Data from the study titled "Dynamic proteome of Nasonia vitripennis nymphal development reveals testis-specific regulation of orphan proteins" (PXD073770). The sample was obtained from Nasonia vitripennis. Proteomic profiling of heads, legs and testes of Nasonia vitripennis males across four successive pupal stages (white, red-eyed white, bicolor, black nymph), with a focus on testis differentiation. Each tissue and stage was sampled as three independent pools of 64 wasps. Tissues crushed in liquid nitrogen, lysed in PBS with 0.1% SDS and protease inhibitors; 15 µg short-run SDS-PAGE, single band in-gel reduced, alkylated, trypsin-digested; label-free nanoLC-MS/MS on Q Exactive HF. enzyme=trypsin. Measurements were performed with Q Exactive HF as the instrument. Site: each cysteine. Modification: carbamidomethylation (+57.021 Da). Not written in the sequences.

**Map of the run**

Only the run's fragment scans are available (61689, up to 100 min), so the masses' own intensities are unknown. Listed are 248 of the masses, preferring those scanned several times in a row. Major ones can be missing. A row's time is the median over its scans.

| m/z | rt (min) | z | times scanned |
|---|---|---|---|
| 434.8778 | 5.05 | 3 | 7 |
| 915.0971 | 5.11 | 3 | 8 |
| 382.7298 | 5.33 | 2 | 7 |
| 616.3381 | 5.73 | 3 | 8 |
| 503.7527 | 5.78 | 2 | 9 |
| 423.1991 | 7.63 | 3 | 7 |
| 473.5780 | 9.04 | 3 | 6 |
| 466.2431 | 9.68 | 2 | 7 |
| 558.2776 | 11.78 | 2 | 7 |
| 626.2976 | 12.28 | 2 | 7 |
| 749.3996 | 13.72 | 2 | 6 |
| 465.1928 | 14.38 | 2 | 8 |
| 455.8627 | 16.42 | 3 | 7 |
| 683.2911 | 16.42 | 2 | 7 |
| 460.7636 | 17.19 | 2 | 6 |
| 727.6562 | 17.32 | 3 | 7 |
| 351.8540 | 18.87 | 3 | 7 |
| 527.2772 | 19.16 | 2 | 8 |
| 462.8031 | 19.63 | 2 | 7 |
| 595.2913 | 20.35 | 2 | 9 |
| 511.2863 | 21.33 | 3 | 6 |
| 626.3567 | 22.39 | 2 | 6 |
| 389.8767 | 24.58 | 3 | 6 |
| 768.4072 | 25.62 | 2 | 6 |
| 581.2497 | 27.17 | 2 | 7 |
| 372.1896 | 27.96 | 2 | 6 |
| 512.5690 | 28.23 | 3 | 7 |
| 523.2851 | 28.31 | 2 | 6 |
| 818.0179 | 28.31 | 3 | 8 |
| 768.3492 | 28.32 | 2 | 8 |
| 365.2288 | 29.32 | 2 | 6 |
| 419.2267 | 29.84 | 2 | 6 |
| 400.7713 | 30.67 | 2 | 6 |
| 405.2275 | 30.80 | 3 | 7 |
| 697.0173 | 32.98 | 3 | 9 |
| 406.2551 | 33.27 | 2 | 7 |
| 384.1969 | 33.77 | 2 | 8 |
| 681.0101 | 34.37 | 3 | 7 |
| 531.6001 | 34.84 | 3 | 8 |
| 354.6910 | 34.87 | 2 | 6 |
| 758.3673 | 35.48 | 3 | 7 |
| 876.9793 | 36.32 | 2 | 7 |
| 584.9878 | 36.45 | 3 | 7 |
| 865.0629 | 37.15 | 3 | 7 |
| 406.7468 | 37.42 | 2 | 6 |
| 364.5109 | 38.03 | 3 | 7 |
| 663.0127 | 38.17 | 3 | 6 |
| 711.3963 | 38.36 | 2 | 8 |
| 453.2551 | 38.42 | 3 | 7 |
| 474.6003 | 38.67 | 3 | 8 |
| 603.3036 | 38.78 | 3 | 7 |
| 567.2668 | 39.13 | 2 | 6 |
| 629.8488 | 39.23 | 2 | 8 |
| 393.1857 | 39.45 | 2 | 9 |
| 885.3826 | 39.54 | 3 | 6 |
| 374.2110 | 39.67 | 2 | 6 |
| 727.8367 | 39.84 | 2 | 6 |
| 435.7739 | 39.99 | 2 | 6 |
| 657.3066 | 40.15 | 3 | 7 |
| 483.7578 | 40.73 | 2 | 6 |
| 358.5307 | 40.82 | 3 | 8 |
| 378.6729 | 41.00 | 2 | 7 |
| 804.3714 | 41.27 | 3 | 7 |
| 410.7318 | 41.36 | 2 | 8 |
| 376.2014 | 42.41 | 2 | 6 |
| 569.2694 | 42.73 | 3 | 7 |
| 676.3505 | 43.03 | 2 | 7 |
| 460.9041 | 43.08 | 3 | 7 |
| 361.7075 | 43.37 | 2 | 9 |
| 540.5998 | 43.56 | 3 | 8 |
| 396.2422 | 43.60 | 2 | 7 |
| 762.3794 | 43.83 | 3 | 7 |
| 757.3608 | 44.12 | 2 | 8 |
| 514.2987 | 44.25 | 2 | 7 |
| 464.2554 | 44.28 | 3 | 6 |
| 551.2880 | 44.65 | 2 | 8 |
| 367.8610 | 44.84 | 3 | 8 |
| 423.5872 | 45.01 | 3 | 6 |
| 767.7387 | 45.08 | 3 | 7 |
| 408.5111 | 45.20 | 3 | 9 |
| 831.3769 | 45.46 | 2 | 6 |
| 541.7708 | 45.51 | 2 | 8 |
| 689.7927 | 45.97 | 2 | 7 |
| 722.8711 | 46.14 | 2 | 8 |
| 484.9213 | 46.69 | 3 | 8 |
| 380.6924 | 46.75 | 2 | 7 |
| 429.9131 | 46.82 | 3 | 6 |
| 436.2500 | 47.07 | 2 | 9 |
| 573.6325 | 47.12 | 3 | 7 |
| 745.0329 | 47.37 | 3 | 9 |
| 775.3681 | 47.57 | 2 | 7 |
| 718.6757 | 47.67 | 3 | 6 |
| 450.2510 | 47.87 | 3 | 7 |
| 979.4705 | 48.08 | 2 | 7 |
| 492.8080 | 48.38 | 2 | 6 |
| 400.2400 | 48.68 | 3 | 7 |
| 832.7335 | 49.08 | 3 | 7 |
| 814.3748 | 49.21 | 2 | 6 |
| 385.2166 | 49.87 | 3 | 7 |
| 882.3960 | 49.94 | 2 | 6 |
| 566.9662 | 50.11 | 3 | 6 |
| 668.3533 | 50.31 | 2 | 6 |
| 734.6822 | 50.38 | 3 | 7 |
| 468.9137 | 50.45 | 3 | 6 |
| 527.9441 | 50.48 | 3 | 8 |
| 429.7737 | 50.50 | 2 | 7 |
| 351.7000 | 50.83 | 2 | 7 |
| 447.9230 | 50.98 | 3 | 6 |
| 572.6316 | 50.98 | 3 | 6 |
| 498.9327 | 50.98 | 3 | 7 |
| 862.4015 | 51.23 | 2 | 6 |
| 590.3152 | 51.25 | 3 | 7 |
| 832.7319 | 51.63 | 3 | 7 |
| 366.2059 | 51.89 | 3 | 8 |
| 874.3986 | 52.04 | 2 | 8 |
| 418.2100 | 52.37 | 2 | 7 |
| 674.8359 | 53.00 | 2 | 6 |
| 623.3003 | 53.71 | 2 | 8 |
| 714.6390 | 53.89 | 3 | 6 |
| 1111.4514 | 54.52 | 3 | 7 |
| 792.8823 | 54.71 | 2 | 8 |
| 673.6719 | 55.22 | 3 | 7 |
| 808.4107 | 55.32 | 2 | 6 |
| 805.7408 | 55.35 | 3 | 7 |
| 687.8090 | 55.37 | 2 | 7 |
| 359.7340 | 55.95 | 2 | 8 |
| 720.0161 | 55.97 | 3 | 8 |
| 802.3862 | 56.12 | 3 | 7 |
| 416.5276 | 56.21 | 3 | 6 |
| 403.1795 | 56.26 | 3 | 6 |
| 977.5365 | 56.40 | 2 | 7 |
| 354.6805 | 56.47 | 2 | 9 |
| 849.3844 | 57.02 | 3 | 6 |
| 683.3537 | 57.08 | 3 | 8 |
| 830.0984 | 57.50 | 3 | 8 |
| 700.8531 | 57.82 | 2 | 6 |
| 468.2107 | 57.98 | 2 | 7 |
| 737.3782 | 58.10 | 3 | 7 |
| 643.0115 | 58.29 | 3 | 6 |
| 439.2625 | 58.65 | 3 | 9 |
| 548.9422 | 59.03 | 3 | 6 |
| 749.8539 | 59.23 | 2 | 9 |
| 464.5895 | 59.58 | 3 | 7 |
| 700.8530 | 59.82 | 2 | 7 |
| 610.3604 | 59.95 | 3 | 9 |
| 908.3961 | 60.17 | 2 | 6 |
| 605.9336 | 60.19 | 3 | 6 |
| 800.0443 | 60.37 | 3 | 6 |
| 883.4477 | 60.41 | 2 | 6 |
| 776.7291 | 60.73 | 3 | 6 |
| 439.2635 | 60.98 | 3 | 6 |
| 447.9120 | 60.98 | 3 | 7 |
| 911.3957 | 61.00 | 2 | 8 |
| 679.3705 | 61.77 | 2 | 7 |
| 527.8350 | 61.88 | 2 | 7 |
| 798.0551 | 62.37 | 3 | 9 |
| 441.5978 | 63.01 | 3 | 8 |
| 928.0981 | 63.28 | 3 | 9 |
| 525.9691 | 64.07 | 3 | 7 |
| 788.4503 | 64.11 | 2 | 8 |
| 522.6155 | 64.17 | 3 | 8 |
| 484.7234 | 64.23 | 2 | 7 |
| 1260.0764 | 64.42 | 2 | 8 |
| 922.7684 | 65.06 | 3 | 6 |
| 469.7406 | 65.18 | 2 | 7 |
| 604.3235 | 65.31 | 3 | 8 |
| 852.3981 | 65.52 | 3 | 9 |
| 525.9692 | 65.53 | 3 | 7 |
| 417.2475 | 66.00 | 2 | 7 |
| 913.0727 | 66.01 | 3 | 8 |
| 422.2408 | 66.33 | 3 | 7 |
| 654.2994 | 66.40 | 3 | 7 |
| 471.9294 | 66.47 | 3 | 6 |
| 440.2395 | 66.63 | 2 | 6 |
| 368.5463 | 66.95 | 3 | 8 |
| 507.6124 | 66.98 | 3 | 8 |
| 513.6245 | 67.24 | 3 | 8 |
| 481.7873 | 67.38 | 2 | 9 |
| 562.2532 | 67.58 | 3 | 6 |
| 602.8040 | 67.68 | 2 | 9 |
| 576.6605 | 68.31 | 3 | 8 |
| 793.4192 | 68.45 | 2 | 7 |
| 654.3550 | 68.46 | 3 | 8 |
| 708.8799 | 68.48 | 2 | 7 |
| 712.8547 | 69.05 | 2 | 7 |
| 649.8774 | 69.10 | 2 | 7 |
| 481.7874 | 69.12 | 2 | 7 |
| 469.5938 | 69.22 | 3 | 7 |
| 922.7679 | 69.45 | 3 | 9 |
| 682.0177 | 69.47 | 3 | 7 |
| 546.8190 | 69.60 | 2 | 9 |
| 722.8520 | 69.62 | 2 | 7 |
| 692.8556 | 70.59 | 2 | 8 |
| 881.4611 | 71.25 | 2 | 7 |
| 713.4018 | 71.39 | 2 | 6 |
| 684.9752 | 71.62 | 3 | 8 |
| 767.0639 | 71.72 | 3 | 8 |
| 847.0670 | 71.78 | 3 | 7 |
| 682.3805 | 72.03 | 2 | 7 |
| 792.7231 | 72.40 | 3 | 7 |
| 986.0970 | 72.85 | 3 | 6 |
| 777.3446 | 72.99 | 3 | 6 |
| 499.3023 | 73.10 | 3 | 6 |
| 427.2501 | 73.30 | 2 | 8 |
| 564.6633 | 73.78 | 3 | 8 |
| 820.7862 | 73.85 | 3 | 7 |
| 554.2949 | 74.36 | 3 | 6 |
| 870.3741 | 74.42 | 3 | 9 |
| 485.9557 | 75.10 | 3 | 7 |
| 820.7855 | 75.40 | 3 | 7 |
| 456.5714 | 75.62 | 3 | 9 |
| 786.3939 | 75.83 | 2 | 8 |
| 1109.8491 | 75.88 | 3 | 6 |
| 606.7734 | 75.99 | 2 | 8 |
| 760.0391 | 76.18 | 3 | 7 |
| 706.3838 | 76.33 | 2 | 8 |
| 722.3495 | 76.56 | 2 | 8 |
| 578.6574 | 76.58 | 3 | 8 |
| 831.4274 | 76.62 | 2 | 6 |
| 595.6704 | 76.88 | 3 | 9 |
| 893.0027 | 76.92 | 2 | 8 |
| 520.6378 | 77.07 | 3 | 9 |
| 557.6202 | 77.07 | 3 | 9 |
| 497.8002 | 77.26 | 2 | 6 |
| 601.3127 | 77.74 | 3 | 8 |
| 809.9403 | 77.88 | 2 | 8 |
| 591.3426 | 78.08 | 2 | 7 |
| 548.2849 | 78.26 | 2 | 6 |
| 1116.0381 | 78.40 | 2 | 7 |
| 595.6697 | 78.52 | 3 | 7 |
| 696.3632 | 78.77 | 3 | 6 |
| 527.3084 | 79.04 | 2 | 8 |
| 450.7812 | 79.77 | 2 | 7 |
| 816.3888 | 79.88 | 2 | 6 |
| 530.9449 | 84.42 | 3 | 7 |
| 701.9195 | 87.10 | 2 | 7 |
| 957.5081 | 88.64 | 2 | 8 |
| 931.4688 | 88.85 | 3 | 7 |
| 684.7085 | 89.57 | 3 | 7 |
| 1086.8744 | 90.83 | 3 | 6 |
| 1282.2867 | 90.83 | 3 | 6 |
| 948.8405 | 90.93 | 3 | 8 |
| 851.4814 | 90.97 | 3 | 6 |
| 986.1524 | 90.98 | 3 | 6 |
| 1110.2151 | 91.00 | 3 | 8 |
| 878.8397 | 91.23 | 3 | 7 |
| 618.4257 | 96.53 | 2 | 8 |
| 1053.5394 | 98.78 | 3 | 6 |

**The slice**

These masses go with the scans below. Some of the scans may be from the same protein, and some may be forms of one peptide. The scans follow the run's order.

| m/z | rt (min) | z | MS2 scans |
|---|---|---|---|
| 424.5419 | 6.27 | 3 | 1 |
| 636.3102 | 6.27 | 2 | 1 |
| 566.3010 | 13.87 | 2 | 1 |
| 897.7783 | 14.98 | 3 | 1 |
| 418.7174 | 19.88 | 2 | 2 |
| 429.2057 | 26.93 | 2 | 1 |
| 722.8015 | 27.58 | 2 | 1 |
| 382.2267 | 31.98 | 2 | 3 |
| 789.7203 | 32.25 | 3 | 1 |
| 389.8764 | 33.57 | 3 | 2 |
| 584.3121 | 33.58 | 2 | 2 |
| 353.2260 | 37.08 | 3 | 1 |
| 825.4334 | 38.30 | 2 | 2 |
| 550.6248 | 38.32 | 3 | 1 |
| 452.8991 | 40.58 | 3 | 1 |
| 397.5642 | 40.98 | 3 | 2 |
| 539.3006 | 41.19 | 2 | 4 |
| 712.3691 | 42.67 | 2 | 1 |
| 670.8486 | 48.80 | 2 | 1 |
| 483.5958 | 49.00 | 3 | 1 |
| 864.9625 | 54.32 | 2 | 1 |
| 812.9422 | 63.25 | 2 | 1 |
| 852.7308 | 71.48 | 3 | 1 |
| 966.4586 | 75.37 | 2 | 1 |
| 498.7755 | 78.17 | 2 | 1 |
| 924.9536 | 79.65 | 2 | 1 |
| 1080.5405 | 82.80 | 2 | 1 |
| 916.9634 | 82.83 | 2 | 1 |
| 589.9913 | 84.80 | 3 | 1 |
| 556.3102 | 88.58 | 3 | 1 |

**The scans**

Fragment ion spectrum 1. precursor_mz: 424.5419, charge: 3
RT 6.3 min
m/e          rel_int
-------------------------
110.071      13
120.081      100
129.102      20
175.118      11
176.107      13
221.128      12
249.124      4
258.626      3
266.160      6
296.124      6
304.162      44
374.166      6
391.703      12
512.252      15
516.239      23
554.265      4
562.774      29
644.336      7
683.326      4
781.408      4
Peptide: FTNQHKPDER
Reliability: secure
Matched peaks: 175.118 -> y(1), 304.162 -> y(2), 516.239 -> y(4), 258.626 -> y(4)(2+), 644.336 -> y(5), 781.408 -> y(6), 512.252 -> y(8)(2+), 562.774 -> y(9)(2+), 249.124 -> b(2), 554.265 -> y(9)-NH3(2+), 221.128 -> a(2), 266.160 -> int(HK), 110.071 -> H immonium, 120.081 -> F immonium

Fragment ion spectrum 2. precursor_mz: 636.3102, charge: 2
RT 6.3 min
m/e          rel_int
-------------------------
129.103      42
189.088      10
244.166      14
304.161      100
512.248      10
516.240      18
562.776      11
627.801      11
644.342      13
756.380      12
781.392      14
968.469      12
Same neutral mass as scan 1, in a different charge state and at about the same time. The peaks in common include that scan's y(2), y(4), y(5), y(6), y(8)(2+) and y(9)(2+).
Peptide: FTNQHKPDER
Reliability: secure
Matched peaks: 304.161 -> y(2), 516.240 -> y(4), 644.342 -> y(5), 781.392 -> y(6), 512.248 -> y(8)(2+), 562.776 -> y(9)(2+), 756.380 -> b(6), 968.469 -> b(8), 627.801 -> precursor-NH3(2+)

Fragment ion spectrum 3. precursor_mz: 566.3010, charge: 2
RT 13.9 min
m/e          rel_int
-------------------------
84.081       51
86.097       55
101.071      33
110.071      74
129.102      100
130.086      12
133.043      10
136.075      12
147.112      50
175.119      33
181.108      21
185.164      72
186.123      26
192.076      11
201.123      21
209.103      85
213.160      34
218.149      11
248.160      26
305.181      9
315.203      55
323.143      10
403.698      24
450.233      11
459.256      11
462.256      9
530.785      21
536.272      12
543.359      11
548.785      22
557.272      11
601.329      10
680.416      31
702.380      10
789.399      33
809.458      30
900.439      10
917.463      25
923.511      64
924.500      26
Peptide: AHNEHALLAR
Reliability: probable
Matched peaks: 175.119 -> y(1), 543.359 -> y(5), 680.416 -> y(6), 809.458 -> y(7), 923.511 -> y(8), 462.256 -> y(8)(2+), 530.785 -> y(9)(2+), 209.103 -> b(2), 323.143 -> b(3), 181.108 -> a(2), 86.097 -> L/I immonium, 110.071 -> H immonium
Another precursor seems to contribute: LVQSTSAQPAK/2 at m/z 565.31, with 147.112 -> y(1), 213.160 -> b(2), 218.149 -> y(2), 315.203 -> y(3), 601.329 -> y(6), 702.380 -> y(7), 917.463 -> y(9)

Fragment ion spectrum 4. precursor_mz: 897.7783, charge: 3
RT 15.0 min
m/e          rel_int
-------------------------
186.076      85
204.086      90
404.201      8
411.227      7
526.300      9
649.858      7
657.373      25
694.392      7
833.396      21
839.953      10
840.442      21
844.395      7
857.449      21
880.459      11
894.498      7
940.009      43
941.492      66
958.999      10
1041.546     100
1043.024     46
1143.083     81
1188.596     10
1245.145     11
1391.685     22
Peptide: no peptide assigned

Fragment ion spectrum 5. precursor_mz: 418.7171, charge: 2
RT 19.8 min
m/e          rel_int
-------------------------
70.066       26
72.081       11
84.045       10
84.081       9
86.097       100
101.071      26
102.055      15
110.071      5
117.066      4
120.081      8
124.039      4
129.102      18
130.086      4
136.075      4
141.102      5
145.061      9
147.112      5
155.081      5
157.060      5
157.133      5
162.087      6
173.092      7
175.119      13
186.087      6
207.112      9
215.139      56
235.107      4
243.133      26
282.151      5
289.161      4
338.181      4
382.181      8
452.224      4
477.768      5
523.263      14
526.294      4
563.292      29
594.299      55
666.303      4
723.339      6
Peptide: LEAANYR
Reliability: secure
Matched peaks: 175.119 -> y(1), 338.181 -> y(2), 452.224 -> y(3), 523.263 -> y(4), 594.299 -> y(5), 723.339 -> y(6), 243.133 -> b(2), 215.139 -> a(2), 186.087 -> int(AN), 84.045 -> E-H2O immonium, 86.097 -> L/I immonium, 102.055 -> E immonium, 136.075 -> Y immonium

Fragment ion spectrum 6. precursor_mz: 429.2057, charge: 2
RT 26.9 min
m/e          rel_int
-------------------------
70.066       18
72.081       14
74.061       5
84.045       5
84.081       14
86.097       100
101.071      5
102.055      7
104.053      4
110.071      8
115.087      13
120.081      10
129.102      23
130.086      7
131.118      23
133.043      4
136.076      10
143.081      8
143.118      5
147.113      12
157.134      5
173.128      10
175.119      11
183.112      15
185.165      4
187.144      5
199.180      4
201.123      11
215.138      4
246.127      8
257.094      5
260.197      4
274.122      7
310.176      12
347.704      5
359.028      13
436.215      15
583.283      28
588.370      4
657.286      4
Peptide: LSTMDYK
Reliability: probable
Matched peaks: 147.113 -> y(1), 310.176 -> y(2), 657.286 -> y(5), 201.123 -> b(2), 129.102 -> y(1)-H2O, 130.086 -> y(1)-NH3, 183.112 -> b(2)-H2O, 173.128 -> a(2), 74.061 -> T immonium, 84.081 -> K-NH3 immonium, 86.097 -> L/I immonium, 104.053 -> M immonium, 136.076 -> Y immonium

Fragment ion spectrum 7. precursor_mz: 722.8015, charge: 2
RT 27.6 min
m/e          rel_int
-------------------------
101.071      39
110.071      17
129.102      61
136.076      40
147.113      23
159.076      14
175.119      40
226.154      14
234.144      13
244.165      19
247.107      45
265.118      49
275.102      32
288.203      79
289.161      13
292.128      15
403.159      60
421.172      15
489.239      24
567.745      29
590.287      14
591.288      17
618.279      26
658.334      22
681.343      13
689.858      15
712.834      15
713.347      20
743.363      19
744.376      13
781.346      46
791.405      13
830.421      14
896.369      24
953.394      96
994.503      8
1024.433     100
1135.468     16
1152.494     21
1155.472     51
Peptide: EYQAGDYENAER
Reliability: secure
Matched peaks: 175.119 -> y(1), 489.239 -> y(4), 618.279 -> y(5), 781.346 -> y(6), 896.369 -> y(7), 953.394 -> y(8), 1024.433 -> y(9), 1152.494 -> y(10), 421.172 -> b(3), 1135.468 -> y(10)-NH3, 567.745 -> y(10)-H2O(2+), 275.102 -> b(2)-H2O, 403.159 -> b(3)-H2O, 265.118 -> a(2), 292.128 -> int(YQ), 101.071 -> Q immonium, 136.076 -> Y immonium

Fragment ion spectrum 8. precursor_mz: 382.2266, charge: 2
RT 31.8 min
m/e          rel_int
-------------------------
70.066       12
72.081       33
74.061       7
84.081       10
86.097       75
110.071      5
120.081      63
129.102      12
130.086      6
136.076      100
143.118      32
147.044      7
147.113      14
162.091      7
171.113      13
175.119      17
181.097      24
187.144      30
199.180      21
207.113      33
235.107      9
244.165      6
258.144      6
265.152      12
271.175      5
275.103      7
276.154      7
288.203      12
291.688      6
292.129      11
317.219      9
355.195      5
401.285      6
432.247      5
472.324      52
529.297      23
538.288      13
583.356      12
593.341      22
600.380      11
Peptide: AVAAYLR
Reliability: probable
Matched peaks: 175.119 -> y(1), 288.203 -> y(2), 593.341 -> y(5), 171.113 -> b(2), 271.175 -> y(2)-NH3, 143.118 -> a(2), 207.113 -> int(AY-CO), 235.107 -> int(AY), 72.081 -> V immonium, 86.097 -> L/I immonium, 136.076 -> Y immonium

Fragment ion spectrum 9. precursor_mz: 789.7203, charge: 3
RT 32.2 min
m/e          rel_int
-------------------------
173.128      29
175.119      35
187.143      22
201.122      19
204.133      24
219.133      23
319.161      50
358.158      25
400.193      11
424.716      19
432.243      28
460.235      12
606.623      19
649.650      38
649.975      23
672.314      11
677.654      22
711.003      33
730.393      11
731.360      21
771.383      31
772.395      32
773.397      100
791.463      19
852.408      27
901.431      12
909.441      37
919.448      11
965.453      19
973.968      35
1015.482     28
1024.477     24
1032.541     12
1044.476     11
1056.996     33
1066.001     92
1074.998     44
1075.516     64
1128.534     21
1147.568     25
Peptide: GEKPDHIAAIDKADNQNETTIS
Reliability: probable
Matched peaks: 219.133 -> y(2), 424.716 -> b(8)(2+), 919.448 -> b(9), 460.235 -> b(9)(2+), 1032.541 -> b(10), 1147.568 -> b(11), 731.360 -> b(14)(2+), 852.408 -> b(16)(2+), 909.441 -> b(17)(2+), 973.968 -> b(18)(2+), 1024.477 -> b(19)(2+), 1074.998 -> b(20)(2+), 201.122 -> y(2)-H2O, 901.431 -> b(9)-H2O, 965.453 -> b(18)-NH3(2+), 1015.482 -> b(19)-H2O(2+), 1066.001 -> b(20)-H2O(2+)

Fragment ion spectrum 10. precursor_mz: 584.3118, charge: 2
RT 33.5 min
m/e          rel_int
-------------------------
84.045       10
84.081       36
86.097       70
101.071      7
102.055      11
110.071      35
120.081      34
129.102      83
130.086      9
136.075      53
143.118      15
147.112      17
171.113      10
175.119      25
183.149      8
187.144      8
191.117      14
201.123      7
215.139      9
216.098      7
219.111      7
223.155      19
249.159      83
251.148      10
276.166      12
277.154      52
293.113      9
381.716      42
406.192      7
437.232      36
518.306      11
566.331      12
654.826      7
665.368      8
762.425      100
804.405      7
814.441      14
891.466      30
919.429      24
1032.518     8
Peptide: LYEPFTNKR
Reliability: secure
Matched peaks: 175.119 -> y(1), 518.306 -> y(4), 665.368 -> y(5), 762.425 -> y(6), 381.716 -> y(6)(2+), 891.466 -> y(7), 277.154 -> b(2), 406.192 -> b(3), 437.232 -> y(7)-H2O(2+), 249.159 -> a(2), 216.098 -> int(TN), 293.113 -> int(YE), 84.045 -> E-H2O immonium, 84.081 -> K-NH3 immonium, 86.097 -> L/I immonium, 102.055 -> E immonium, 120.081 -> F immonium, 136.075 -> Y immonium

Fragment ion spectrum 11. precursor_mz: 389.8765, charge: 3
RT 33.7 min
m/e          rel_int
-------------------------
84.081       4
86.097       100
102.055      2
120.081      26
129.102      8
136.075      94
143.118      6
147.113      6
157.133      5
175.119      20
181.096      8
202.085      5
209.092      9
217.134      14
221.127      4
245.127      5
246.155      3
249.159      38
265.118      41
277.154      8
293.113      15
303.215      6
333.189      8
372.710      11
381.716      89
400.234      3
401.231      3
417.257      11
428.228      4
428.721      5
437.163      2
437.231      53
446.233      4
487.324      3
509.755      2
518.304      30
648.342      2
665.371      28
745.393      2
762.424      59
Same neutral mass as scan 10, at another charge and at about the same time. Shared peaks include that scan's b(2), y(1), y(4), y(5), y(6) and y(6)(2+).
Peptide: LYEPFTNKR
Reliability: secure
Matched peaks: 175.119 -> y(1), 303.215 -> y(2), 417.257 -> y(3), 518.304 -> y(4), 665.371 -> y(5), 333.189 -> y(5)(2+), 762.424 -> y(6), 381.716 -> y(6)(2+), 446.233 -> y(7)(2+), 277.154 -> b(2), 400.234 -> y(3)-NH3, 648.342 -> y(5)-NH3, 745.393 -> y(6)-NH3, 372.710 -> y(6)-H2O(2+), 437.231 -> y(7)-H2O(2+), 249.159 -> a(2), 217.134 -> int(PF-CO), 245.127 -> int(PF), 265.118 -> int(YE-CO), 293.113 -> int(YE), 84.081 -> K-NH3 immonium, 86.097 -> L/I immonium, 102.055 -> E immonium, 120.081 -> F immonium, 136.075 -> Y immonium

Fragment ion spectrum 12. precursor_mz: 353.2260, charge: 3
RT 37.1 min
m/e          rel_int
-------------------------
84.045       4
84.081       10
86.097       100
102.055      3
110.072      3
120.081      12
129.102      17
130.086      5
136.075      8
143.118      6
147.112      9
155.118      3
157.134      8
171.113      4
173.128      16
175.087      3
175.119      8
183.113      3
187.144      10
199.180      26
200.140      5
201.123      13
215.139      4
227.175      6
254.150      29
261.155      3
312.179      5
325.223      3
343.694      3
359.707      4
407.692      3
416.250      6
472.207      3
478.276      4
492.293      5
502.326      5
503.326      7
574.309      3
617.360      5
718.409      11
Peptide: LILTDKLNK
Reliability: secure
Matched peaks: 147.112 -> y(1), 261.155 -> y(2), 617.360 -> y(5), 718.409 -> y(6), 359.707 -> y(6)(2+), 416.250 -> y(7)(2+), 227.175 -> b(2), 129.102 -> y(1)-H2O, 130.086 -> y(1)-NH3, 199.180 -> a(2), 187.144 -> int(LT-CO), 215.139 -> int(LT), 84.081 -> K-NH3 immonium, 86.097 -> L/I immonium

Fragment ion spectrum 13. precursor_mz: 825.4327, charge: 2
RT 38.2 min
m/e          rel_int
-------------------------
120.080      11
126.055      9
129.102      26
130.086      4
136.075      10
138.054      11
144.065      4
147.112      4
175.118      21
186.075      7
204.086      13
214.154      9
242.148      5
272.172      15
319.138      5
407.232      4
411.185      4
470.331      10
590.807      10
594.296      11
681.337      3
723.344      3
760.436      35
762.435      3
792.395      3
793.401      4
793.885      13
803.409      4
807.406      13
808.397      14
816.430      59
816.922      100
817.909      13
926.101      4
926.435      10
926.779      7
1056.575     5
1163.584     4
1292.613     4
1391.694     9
Compared with scan 5, the neutral mass is about 813.43 Da heavier. Shared peaks include that scan's y(1), y(5) and y(6). Moved by the same mass: scan 5's b(2) to 1056.575 (b(9) here).
Peptide: QIVETSRLEAANYR
Reliability: probable
Matched peaks: 175.118 -> y(1), 594.296 -> y(5), 723.344 -> y(6), 590.807 -> y(10)(2+), 242.148 -> b(2), 1056.575 -> b(9), 1163.584 -> y(10)-NH3, 1292.613 -> y(11)-NH3, 1391.694 -> y(12)-NH3, 214.154 -> a(2), 816.430 -> precursor-H2O(2+), 816.922 -> precursor-NH3(2+), 136.075 -> Y immonium

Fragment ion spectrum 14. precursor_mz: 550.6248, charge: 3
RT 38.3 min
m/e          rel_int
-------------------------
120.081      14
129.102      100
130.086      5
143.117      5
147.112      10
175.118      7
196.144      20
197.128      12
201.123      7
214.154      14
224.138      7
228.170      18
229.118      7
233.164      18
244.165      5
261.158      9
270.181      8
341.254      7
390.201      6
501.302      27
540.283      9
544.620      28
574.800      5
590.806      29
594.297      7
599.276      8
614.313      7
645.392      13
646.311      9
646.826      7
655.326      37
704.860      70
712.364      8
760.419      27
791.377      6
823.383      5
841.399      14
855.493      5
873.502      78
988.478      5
Same neutral mass as scan 13, in a different charge state and at about the same time. Shared peaks include scan 13's y(1), y(5) and y(10)(2+).
Peptide: QIVETSRLEAANYR
Reliability: probable
Matched peaks: 175.118 -> y(1), 594.297 -> y(5), 540.283 -> y(9)(2+), 590.806 -> y(10)(2+), 655.326 -> y(11)(2+), 704.860 -> y(12)(2+), 224.138 -> b(2)-H2O, 214.154 -> a(2), 544.620 -> precursor-H2O(3+)
Another precursor seems to contribute: VKLDGSQLIK/2 at m/z 550.84, with 147.112 -> y(1), 228.170 -> b(2), 341.254 -> b(3), 645.392 -> y(6), 760.419 -> y(7), 873.502 -> y(8)

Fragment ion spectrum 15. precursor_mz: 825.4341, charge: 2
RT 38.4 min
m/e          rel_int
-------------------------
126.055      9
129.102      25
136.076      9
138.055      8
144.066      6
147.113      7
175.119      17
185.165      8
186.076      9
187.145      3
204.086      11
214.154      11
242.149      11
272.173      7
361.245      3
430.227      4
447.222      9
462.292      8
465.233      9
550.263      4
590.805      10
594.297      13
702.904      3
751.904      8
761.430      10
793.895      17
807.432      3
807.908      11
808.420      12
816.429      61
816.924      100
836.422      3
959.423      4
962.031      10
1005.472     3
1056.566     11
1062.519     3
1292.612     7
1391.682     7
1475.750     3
The same neutral mass as scan 14, at another charge and at about the same time. Recurring here: that scan's y(1), y(5) and y(10)(2+).
Peptide: QIVETSRLEAANYR
Reliability: probable
Matched peaks: 175.119 -> y(1), 594.297 -> y(5), 836.422 -> y(7), 590.805 -> y(10)(2+), 242.149 -> b(2), 1056.566 -> b(9), 1475.750 -> b(13), 1062.519 -> y(9)-NH3, 1292.612 -> y(11)-NH3, 1391.682 -> y(12)-NH3, 214.154 -> a(2), 816.429 -> precursor-H2O(2+), 816.924 -> precursor-NH3(2+), 136.076 -> Y immonium

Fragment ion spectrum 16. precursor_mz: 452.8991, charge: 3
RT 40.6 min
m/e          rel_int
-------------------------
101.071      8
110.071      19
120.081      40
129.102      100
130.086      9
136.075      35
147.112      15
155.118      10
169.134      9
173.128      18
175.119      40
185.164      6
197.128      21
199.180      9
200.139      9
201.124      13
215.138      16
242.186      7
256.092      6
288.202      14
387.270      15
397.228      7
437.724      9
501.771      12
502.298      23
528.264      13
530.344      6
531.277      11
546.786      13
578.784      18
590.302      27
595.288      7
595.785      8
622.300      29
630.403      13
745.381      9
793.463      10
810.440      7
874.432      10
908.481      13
Peptide: LSTM(+15.99)DYKDIVR
Reliability: secure
Matched peaks: 175.119 -> y(1), 387.270 -> y(3), 502.298 -> y(4), 630.403 -> y(5), 793.463 -> y(6), 397.228 -> y(6)(2+), 908.481 -> y(7), 528.264 -> y(8)(2+), 578.784 -> y(9)(2+), 622.300 -> y(10)(2+), 201.124 -> b(2), 546.786 -> y(9)-CH4SO(2+), 590.302 -> y(10)-CH4SO(2+), 173.128 -> a(2), 136.075 -> Y immonium

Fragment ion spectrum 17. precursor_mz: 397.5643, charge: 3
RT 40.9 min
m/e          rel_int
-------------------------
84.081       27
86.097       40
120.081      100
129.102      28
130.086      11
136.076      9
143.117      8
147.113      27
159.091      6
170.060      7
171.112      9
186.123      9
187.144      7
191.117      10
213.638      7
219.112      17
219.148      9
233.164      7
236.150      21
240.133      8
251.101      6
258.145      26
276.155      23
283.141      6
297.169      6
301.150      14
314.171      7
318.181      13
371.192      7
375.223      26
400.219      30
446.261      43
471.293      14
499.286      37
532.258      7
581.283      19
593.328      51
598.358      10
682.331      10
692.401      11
Peptide: GKDVVVFAVEK
Reliability: secure
Matched peaks: 147.113 -> y(1), 276.155 -> y(2), 375.223 -> y(3), 446.261 -> y(4), 593.328 -> y(5), 297.169 -> y(5)(2+), 692.401 -> y(6), 186.123 -> b(2), 301.150 -> b(3), 400.219 -> b(4), 499.286 -> b(5), 598.358 -> b(6), 129.102 -> y(1)-H2O, 130.086 -> y(1)-NH3, 258.145 -> y(2)-H2O, 283.141 -> b(3)-H2O, 471.293 -> a(5), 143.117 -> int(AV-CO), 171.112 -> int(AV), 191.117 -> int(FA-CO), 219.112 -> int(FA), 314.171 -> int(DVV), 318.181 -> int(VFA), 84.081 -> K-NH3 immonium, 120.081 -> F immonium

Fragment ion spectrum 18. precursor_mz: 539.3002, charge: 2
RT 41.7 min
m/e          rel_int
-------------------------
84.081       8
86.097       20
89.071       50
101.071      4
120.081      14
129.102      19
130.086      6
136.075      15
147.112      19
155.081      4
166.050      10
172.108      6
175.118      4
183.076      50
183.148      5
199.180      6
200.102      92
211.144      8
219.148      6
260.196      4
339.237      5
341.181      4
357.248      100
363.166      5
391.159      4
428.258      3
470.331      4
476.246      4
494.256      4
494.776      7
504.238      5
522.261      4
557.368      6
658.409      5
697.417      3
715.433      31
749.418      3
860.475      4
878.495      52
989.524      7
Peptide: AQYGTSIPLK
Reliability: secure
Matched peaks: 147.112 -> y(1), 260.196 -> y(2), 357.248 -> y(3), 470.331 -> y(4), 557.368 -> y(5), 658.409 -> y(6), 715.433 -> y(7), 878.495 -> y(8), 200.102 -> b(2), 363.166 -> b(3), 129.102 -> y(1)-H2O, 130.086 -> y(1)-NH3, 339.237 -> y(3)-H2O, 697.417 -> y(7)-H2O, 989.524 -> y(9)-NH3, 494.776 -> y(9)-H2O(2+), 183.076 -> b(2)-NH3, 172.108 -> a(2), 183.148 -> int(IP-CO), 211.144 -> int(IP), 84.081 -> K-NH3 immonium, 86.097 -> L/I immonium, 101.071 -> Q immonium, 136.075 -> Y immonium

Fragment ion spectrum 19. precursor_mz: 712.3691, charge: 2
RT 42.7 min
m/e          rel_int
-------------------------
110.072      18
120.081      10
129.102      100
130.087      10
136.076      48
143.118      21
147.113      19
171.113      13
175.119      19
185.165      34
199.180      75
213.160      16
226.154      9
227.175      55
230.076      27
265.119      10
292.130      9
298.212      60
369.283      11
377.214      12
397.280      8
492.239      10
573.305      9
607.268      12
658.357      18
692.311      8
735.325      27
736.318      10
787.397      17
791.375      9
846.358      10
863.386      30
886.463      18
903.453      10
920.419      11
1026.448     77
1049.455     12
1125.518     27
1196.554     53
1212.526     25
Peptide: LIAVYQQDDTTR at M+1
Reliability: probable
Matched peaks: 175.119 -> y(1), 377.214 -> y(3), 492.239 -> y(4), 607.268 -> y(5), 735.325 -> y(6), 863.386 -> y(7), 1026.448 -> y(8), 1125.518 -> y(9), 1196.554 -> y(10), 227.175 -> b(2), 298.212 -> b(3), 397.280 -> b(4), 846.358 -> y(7)-NH3, 199.180 -> a(2), 369.283 -> a(4), 143.118 -> int(AV-CO), 171.113 -> int(AV), 292.130 -> int(YQ), 136.076 -> Y immonium

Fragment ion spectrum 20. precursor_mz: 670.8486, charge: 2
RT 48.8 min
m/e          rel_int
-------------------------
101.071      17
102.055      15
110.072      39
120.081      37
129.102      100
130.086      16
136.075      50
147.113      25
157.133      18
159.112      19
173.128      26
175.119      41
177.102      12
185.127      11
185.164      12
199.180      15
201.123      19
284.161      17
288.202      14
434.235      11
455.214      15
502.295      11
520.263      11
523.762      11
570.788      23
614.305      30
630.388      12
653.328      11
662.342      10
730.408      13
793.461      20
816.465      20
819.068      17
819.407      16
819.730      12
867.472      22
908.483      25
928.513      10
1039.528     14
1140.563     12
Against scan 16, the neutral mass is about 15.99 Da lighter. Recurring here: that scan's b(2), y(1), y(4), y(5), y(6) and y(7). Moved by the same mass, divided by the ion's charge: that scan's y(8)(2+) to 520.263, y(9)(2+) to 570.788, y(10)(2+) to 614.305.
Peptide: LSTMDYKDIVR
Reliability: secure
Matched peaks: 175.119 -> y(1), 502.295 -> y(4), 630.388 -> y(5), 793.461 -> y(6), 908.483 -> y(7), 1039.528 -> y(8), 520.263 -> y(8)(2+), 1140.563 -> y(9), 570.788 -> y(9)(2+), 614.305 -> y(10)(2+), 201.123 -> b(2), 284.161 -> b(3)-H2O, 173.128 -> a(2), 662.342 -> precursor-NH3(2+), 136.075 -> Y immonium

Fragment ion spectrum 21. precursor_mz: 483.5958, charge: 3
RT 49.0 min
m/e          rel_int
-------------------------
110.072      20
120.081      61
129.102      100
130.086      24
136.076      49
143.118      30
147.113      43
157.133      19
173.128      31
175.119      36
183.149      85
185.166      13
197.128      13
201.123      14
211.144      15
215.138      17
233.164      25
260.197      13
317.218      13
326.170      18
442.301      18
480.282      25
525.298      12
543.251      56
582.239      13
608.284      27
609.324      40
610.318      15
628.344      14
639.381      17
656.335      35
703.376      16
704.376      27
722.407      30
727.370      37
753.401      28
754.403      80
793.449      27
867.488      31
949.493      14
Peptide: ERGEALAIEYGIK
Reliability: secure
Matched peaks: 147.113 -> y(1), 260.197 -> y(2), 317.218 -> y(3), 480.282 -> y(4), 609.324 -> y(5), 722.407 -> y(6), 793.449 -> y(7), 543.251 -> b(5), 656.335 -> b(6), 727.370 -> b(7), 129.102 -> y(1)-H2O, 130.086 -> y(1)-NH3, 628.344 -> a(6), 136.076 -> Y immonium

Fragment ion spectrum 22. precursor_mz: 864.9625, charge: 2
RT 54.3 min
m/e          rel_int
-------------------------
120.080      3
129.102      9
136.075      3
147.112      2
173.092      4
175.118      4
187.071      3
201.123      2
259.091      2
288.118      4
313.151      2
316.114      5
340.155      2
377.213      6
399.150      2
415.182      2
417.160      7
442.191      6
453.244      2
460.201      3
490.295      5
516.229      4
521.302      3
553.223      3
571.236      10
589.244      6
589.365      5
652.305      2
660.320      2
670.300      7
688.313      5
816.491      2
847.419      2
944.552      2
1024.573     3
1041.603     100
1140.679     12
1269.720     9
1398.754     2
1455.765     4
Peptide: TATGEEVPQNIVITTR
Reliability: secure
Matched peaks: 175.118 -> y(1), 377.213 -> y(3), 490.295 -> y(4), 589.365 -> y(5), 816.491 -> y(7), 944.552 -> y(8), 1041.603 -> y(9), 521.302 -> y(9)(2+), 1140.679 -> y(10), 1269.720 -> y(11), 1398.754 -> y(12), 1455.765 -> y(13), 173.092 -> b(2), 460.201 -> b(5), 589.244 -> b(6), 688.313 -> b(7), 1024.573 -> y(9)-NH3, 313.151 -> b(4)-H2O, 442.191 -> b(5)-H2O, 571.236 -> b(6)-H2O, 670.300 -> b(7)-H2O, 660.320 -> a(7), 187.071 -> int(GE), 259.091 -> int(EE), 288.118 -> int(TGE), 316.114 -> int(GEE), 415.182 -> int(GEEV), 417.160 -> int(TGEE), 453.244 -> int(PQNI)

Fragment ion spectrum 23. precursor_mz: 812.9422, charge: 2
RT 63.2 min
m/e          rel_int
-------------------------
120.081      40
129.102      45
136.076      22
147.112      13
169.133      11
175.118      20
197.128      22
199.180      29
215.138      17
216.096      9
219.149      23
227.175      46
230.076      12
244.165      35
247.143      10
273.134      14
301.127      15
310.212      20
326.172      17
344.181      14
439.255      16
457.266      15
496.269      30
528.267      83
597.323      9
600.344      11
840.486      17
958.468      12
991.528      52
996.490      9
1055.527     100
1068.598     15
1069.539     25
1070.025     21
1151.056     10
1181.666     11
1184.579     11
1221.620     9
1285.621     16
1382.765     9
Peptide: ILLTEPPM(+15.99)NPITNR
Reliability: secure
Matched peaks: 175.118 -> y(1), 600.344 -> y(5), 958.468 -> y(8), 1055.527 -> y(9), 528.267 -> y(9)(2+), 1184.579 -> y(10), 1285.621 -> y(11), 227.175 -> b(2), 991.528 -> y(9)-CH4SO, 496.269 -> y(9)-CH4SO(2+), 1221.620 -> y(11)-CH4SO, 199.180 -> a(2), 326.172 -> int(LTE-H2O), 344.181 -> int(LTE), 457.266 -> int(LLTE)

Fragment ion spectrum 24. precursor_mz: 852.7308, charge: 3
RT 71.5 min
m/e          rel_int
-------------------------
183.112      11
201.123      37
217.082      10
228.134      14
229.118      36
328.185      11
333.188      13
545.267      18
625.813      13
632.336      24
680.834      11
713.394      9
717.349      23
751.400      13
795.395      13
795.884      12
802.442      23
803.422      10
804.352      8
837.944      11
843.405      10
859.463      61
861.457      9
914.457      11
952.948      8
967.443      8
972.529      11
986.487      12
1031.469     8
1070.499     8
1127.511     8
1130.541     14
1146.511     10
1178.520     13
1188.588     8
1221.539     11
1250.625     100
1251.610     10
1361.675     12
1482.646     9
Peptide: unassigned

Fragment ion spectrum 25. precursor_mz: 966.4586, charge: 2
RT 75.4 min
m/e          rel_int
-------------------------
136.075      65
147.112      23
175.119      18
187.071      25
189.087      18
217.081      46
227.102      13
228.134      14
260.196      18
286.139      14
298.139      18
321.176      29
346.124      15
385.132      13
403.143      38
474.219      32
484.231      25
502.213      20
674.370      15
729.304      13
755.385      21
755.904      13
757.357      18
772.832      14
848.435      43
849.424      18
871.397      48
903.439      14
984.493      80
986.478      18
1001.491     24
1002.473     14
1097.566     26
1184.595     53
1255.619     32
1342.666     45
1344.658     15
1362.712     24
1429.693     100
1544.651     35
Peptide: SEEGVSSASILNCLYSSK at M+1
Reliability: secure
Matched peaks: 147.112 -> y(1), 321.176 -> y(3), 757.357 -> y(6), 871.397 -> y(7), 1097.566 -> y(9), 1184.595 -> y(10), 1255.619 -> y(11), 1342.666 -> y(12), 1429.693 -> y(13), 217.081 -> b(2), 346.124 -> b(3), 403.143 -> b(4), 502.213 -> b(5), 385.132 -> b(4)-H2O, 729.304 -> b(8)-H2O, 189.087 -> a(2), 474.219 -> a(5), 187.071 -> int(EG), 228.134 -> int(LN), 286.139 -> int(EGV), 136.075 -> Y immonium

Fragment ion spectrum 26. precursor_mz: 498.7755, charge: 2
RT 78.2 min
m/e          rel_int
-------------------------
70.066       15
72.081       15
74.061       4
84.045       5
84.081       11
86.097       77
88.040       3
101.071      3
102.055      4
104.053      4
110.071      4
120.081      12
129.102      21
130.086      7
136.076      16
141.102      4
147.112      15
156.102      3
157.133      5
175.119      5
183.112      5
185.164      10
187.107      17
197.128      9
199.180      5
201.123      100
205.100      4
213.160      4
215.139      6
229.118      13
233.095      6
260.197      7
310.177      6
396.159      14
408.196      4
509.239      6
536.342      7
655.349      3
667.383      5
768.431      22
Peptide: DITMYLIK
Reliability: secure
Matched peaks: 147.112 -> y(1), 260.197 -> y(2), 536.342 -> y(4), 667.383 -> y(5), 768.431 -> y(6), 229.118 -> b(2), 129.102 -> y(1)-H2O, 130.086 -> y(1)-NH3, 88.040 -> a(1), 201.123 -> a(2), 197.128 -> int(IT-H2O), 205.100 -> int(TM-CO), 215.139 -> int(IT), 233.095 -> int(TM), 396.159 -> int(TMY), 408.196 -> int(MYL), 509.239 -> int(ITMY), 74.061 -> T immonium, 84.081 -> K-NH3 immonium, 86.097 -> L/I immonium, 104.053 -> M immonium, 136.076 -> Y immonium

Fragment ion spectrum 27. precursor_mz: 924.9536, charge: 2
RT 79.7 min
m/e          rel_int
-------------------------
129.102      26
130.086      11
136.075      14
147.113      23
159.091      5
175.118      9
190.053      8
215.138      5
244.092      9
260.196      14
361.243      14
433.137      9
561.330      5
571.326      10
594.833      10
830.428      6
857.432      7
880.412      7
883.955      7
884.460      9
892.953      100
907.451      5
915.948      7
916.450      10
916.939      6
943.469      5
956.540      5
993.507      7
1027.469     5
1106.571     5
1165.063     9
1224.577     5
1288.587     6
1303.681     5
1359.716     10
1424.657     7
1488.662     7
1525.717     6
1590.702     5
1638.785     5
Peptide: (+42.01)-M(+15.99)NELDTLRQEAETLK
Reliability: secure
Matched peaks: 147.113 -> y(1), 260.196 -> y(2), 361.243 -> y(3), 594.833 -> y(10)(2+), 1303.681 -> y(11), 830.428 -> y(14)(2+), 190.053 -> b(1), 433.137 -> b(3), 1288.587 -> b(10), 1488.662 -> b(12), 129.102 -> y(1)-H2O, 130.086 -> y(1)-NH3, 1224.577 -> b(10)-CH4SO, 1424.657 -> b(12)-CH4SO, 1525.717 -> b(13)-CH4SO, 1638.785 -> b(14)-CH4SO, 892.953 -> precursor-CH4SO(2+), 915.948 -> precursor-H2O(2+), 916.450 -> precursor-H2O(2+) M+1

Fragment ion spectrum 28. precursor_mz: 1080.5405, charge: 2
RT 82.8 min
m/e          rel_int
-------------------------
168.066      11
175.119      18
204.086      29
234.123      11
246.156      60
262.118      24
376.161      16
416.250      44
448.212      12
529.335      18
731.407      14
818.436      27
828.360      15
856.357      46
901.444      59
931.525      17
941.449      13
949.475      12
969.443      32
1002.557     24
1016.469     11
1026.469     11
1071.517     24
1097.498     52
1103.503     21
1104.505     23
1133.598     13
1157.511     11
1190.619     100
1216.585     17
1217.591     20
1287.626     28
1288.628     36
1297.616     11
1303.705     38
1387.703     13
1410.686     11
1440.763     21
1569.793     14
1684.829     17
Peptide: NFNVDEHIGMAISGLISDAR at M+1
Reliability: secure
Matched peaks: 175.119 -> y(1), 246.156 -> y(2), 448.212 -> y(4), 731.407 -> y(7), 818.436 -> y(8), 931.525 -> y(9), 1002.557 -> y(10), 1133.598 -> y(11), 1190.619 -> y(12), 1303.705 -> y(13), 1440.763 -> y(14), 1569.793 -> y(15), 1684.829 -> y(16), 949.475 -> y(18)(2+), 262.118 -> b(2), 376.161 -> b(3), 856.357 -> b(7), 969.443 -> b(8), 1026.469 -> b(9), 1157.511 -> b(10), 234.123 -> a(2), 828.360 -> a(7), 941.449 -> a(8), 1071.517 -> precursor-NH3(2+)

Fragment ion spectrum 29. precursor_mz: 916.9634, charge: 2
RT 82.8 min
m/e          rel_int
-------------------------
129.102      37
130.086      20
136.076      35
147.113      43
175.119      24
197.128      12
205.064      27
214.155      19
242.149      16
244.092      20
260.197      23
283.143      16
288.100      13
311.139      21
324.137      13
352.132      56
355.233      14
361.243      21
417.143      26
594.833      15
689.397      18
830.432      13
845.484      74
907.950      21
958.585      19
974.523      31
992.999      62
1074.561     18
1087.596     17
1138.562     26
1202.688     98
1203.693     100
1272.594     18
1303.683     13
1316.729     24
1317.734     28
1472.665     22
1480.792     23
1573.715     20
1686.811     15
Relative to scan 27, the neutral mass is about 15.98 Da lighter. The peaks in common include that scan's y(1), y(2), y(3), y(10)(2+), y(11) and y(14)(2+). Moved by the same mass: that scan's b(10) to 1272.594, b(12) to 1472.665.
Peptide: (+42.01)-MNELDTLRQEAETLK
Reliability: probable
Matched peaks: 147.113 -> y(1), 260.197 -> y(2), 361.243 -> y(3), 974.523 -> y(8), 1087.596 -> y(9), 594.833 -> y(10)(2+), 1303.683 -> y(11), 830.432 -> y(14)(2+), 288.100 -> b(2), 417.143 -> b(3), 1272.594 -> b(10), 1472.665 -> b(12), 1573.715 -> b(13), 1686.811 -> b(14), 129.102 -> y(1)-H2O, 130.086 -> y(1)-NH3, 907.950 -> precursor-H2O(2+)

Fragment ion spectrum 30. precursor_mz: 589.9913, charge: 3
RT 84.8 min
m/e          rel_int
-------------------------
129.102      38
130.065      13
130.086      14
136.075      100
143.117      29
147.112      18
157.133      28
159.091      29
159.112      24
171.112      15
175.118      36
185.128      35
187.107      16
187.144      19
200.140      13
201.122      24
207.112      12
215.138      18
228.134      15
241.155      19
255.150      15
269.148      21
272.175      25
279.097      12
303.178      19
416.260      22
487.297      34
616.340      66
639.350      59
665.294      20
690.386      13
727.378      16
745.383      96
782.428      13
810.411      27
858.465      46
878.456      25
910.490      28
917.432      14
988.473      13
Peptide: LALGGLEQQLEEAIQR
Reliability: secure
Matched peaks: 175.118 -> y(1), 303.178 -> y(2), 416.260 -> y(3), 487.297 -> y(4), 616.340 -> y(5), 745.383 -> y(6), 858.465 -> y(7), 185.128 -> b(2), 910.490 -> b(9), 727.378 -> y(6)-H2O, 157.133 -> a(2), 228.134 -> int(LGG)

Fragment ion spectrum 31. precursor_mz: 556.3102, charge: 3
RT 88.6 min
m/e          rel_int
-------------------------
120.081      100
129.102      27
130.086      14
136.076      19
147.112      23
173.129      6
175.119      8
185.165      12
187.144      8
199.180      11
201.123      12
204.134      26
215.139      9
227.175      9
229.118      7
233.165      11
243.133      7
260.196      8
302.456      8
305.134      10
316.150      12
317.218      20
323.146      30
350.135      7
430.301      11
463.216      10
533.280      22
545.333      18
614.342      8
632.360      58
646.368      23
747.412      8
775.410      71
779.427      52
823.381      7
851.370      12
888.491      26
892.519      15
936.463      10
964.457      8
Peptide: NAHPLLELFSDLLGK
Reliability: secure
Matched peaks: 147.112 -> y(1), 204.134 -> y(2), 317.218 -> y(3), 430.301 -> y(4), 545.333 -> y(5), 632.360 -> y(6), 779.427 -> y(7), 892.519 -> y(8), 323.146 -> b(3), 533.280 -> b(5), 646.368 -> b(6), 775.410 -> b(7), 888.491 -> b(8), 129.102 -> y(1)-H2O, 130.086 -> y(1)-NH3, 614.342 -> y(6)-H2O, 305.134 -> b(3)-H2O, 747.412 -> a(7), 199.180 -> int(LL-CO), 201.123 -> int(DL-CO), 215.139 -> int(LE-CO), 227.175 -> int(LL), 229.118 -> int(DL), 243.133 -> int(LE), 316.150 -> int(SDL), 350.135 -> int(FSD), 463.216 -> int(LFSD), 120.081 -> F immonium

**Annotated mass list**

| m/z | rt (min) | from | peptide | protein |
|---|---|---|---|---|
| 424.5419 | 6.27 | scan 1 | FTNQHKPDER | EF-hand domain-containing protein (A0A7M7IVH3) |
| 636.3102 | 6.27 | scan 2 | FTNQHKPDER | EF-hand domain-containing protein (A0A7M7IVH3) |
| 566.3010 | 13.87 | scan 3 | AHNEHALLAR | Uncharacterized protein (A0A7M7T6N6) |
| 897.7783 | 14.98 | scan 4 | no label | - |
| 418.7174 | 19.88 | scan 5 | LEAANYR | Proteasome alpha-type subunits domain-containing protein (A0A7M7Q4Q0) |
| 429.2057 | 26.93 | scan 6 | LSTMDYK | Proteasome alpha-type subunits domain-containing protein (A0A7M7Q4Q0) |
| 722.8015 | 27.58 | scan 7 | EYQAGDYENAER | protein O-GlcNAc transferase (A0A7M7LV60) |
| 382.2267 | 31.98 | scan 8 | AVAAYLR | protein O-GlcNAc transferase (A0A7M7LV60) |
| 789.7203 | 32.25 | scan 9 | GEKPDHIAAIDKADNQNETTIS | protein O-GlcNAc transferase (A0A7M7LV60) |
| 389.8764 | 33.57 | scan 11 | LYEPFTNKR | Proteasome alpha-type subunits domain-containing protein (A0A7M7Q4Q0) |
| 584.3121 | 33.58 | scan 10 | LYEPFTNKR | Proteasome alpha-type subunits domain-containing protein (A0A7M7Q4Q0) |
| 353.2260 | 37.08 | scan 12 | LILTDKLNK | protein O-GlcNAc transferase (A0A7M7LV60) |
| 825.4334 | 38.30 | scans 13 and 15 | QIVETSRLEAANYR | Proteasome alpha-type subunits domain-containing protein (A0A7M7Q4Q0) |
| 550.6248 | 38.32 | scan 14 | QIVETSRLEAANYR | Proteasome alpha-type subunits domain-containing protein (A0A7M7Q4Q0) |
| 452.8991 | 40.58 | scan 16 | LSTM(+15.99)DYKDIVR | Proteasome alpha-type subunits domain-containing protein (A0A7M7Q4Q0) |
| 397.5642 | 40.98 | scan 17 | GKDVVVFAVEK | Proteasome alpha-type subunits domain-containing protein (A0A7M7Q4Q0) |
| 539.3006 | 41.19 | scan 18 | AQYGTSIPLK | Proteasome alpha-type subunits domain-containing protein (A0A7M7Q4Q0) |
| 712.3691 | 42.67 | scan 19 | LIAVYQQDDTTR at M+1 | Protein detached (A0A7M7Q8D5) |
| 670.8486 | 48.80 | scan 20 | LSTMDYKDIVR | Proteasome alpha-type subunits domain-containing protein (A0A7M7Q4Q0) |
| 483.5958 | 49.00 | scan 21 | ERGEALAIEYGIK | Ras-related protein Rab-8A (A0A7M7GDA6) |
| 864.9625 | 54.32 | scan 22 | TATGEEVPQNIVITTR | protein O-GlcNAc transferase (A0A7M7LV60) |
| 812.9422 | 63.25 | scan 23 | ILLTEPPM(+15.99)NPITNR | Actin-related protein 2 (A0A7M7IVT2) |
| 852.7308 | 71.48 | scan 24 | no label | - |
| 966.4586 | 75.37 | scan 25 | SEEGVSSASILNCLYSSK at M+1 | Proteasome assembly chaperone 1 (A0A7M7LK21) |
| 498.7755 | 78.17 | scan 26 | DITMYLIK | Actin-related protein 2 (A0A7M7IVT2) |
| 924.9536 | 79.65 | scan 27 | (+42.01)-M(+15.99)NELDTLRQEAETLK | Guanine nucleotide-binding protein G(I)/G(S)/G(T) subunit beta-1 (A0A7M7QLJ8) |
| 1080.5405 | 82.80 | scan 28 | NFNVDEHIGMAISGLISDAR at M+1 | Proteasome alpha-type subunits domain-containing protein (A0A7M7Q4Q0) |
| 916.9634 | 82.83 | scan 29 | (+42.01)-MNELDTLRQEAETLK | Guanine nucleotide-binding protein G(I)/G(S)/G(T) subunit beta-1 (A0A7M7QLJ8) |
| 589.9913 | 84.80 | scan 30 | LALGGLEQQLEEAIQR | Uncharacterized protein (A0A7M7T6N6) |
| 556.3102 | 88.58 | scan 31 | NAHPLLELFSDLLGK | Proteasome assembly chaperone 1 (A0A7M7LK21) |

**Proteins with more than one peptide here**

- Scans 3 and 30: 2 peptides of Uncharacterized protein (100217361, A0A7M7T6N6). These scans cover residues 150-165 and 192-201 of its 399 residues.
- Scans 5, 6, 10, 11, 13, 14, 15, 16, 17, 18, 20 and 28: 8 peptides of Proteasome alpha-type subunits domain-containing protein (A0A7M7Q4Q0). These scans cover residues 119-129, 135-187 and 258-268 of its 331 residues.
- Scans 7, 8, 9, 12 and 22: 5 peptides of protein O-GlcNAc transferase (A0A7M7LV60). These scans cover residues 104-115, 317-323, 789-797, 886-901 and 1099-1120 of its 1120 residues.
- Scans 23 and 26: 2 peptides of Actin-related protein 2 (100114960, A0A7M7IVT2). These scans cover residues 119-132 and 200-207 of its 406 residues.
- Scans 25 and 31: 2 peptides of Proteasome assembly chaperone 1 (A0A7M7LK21). These scans cover residues 139-156 and 208-222 of its 242 residues.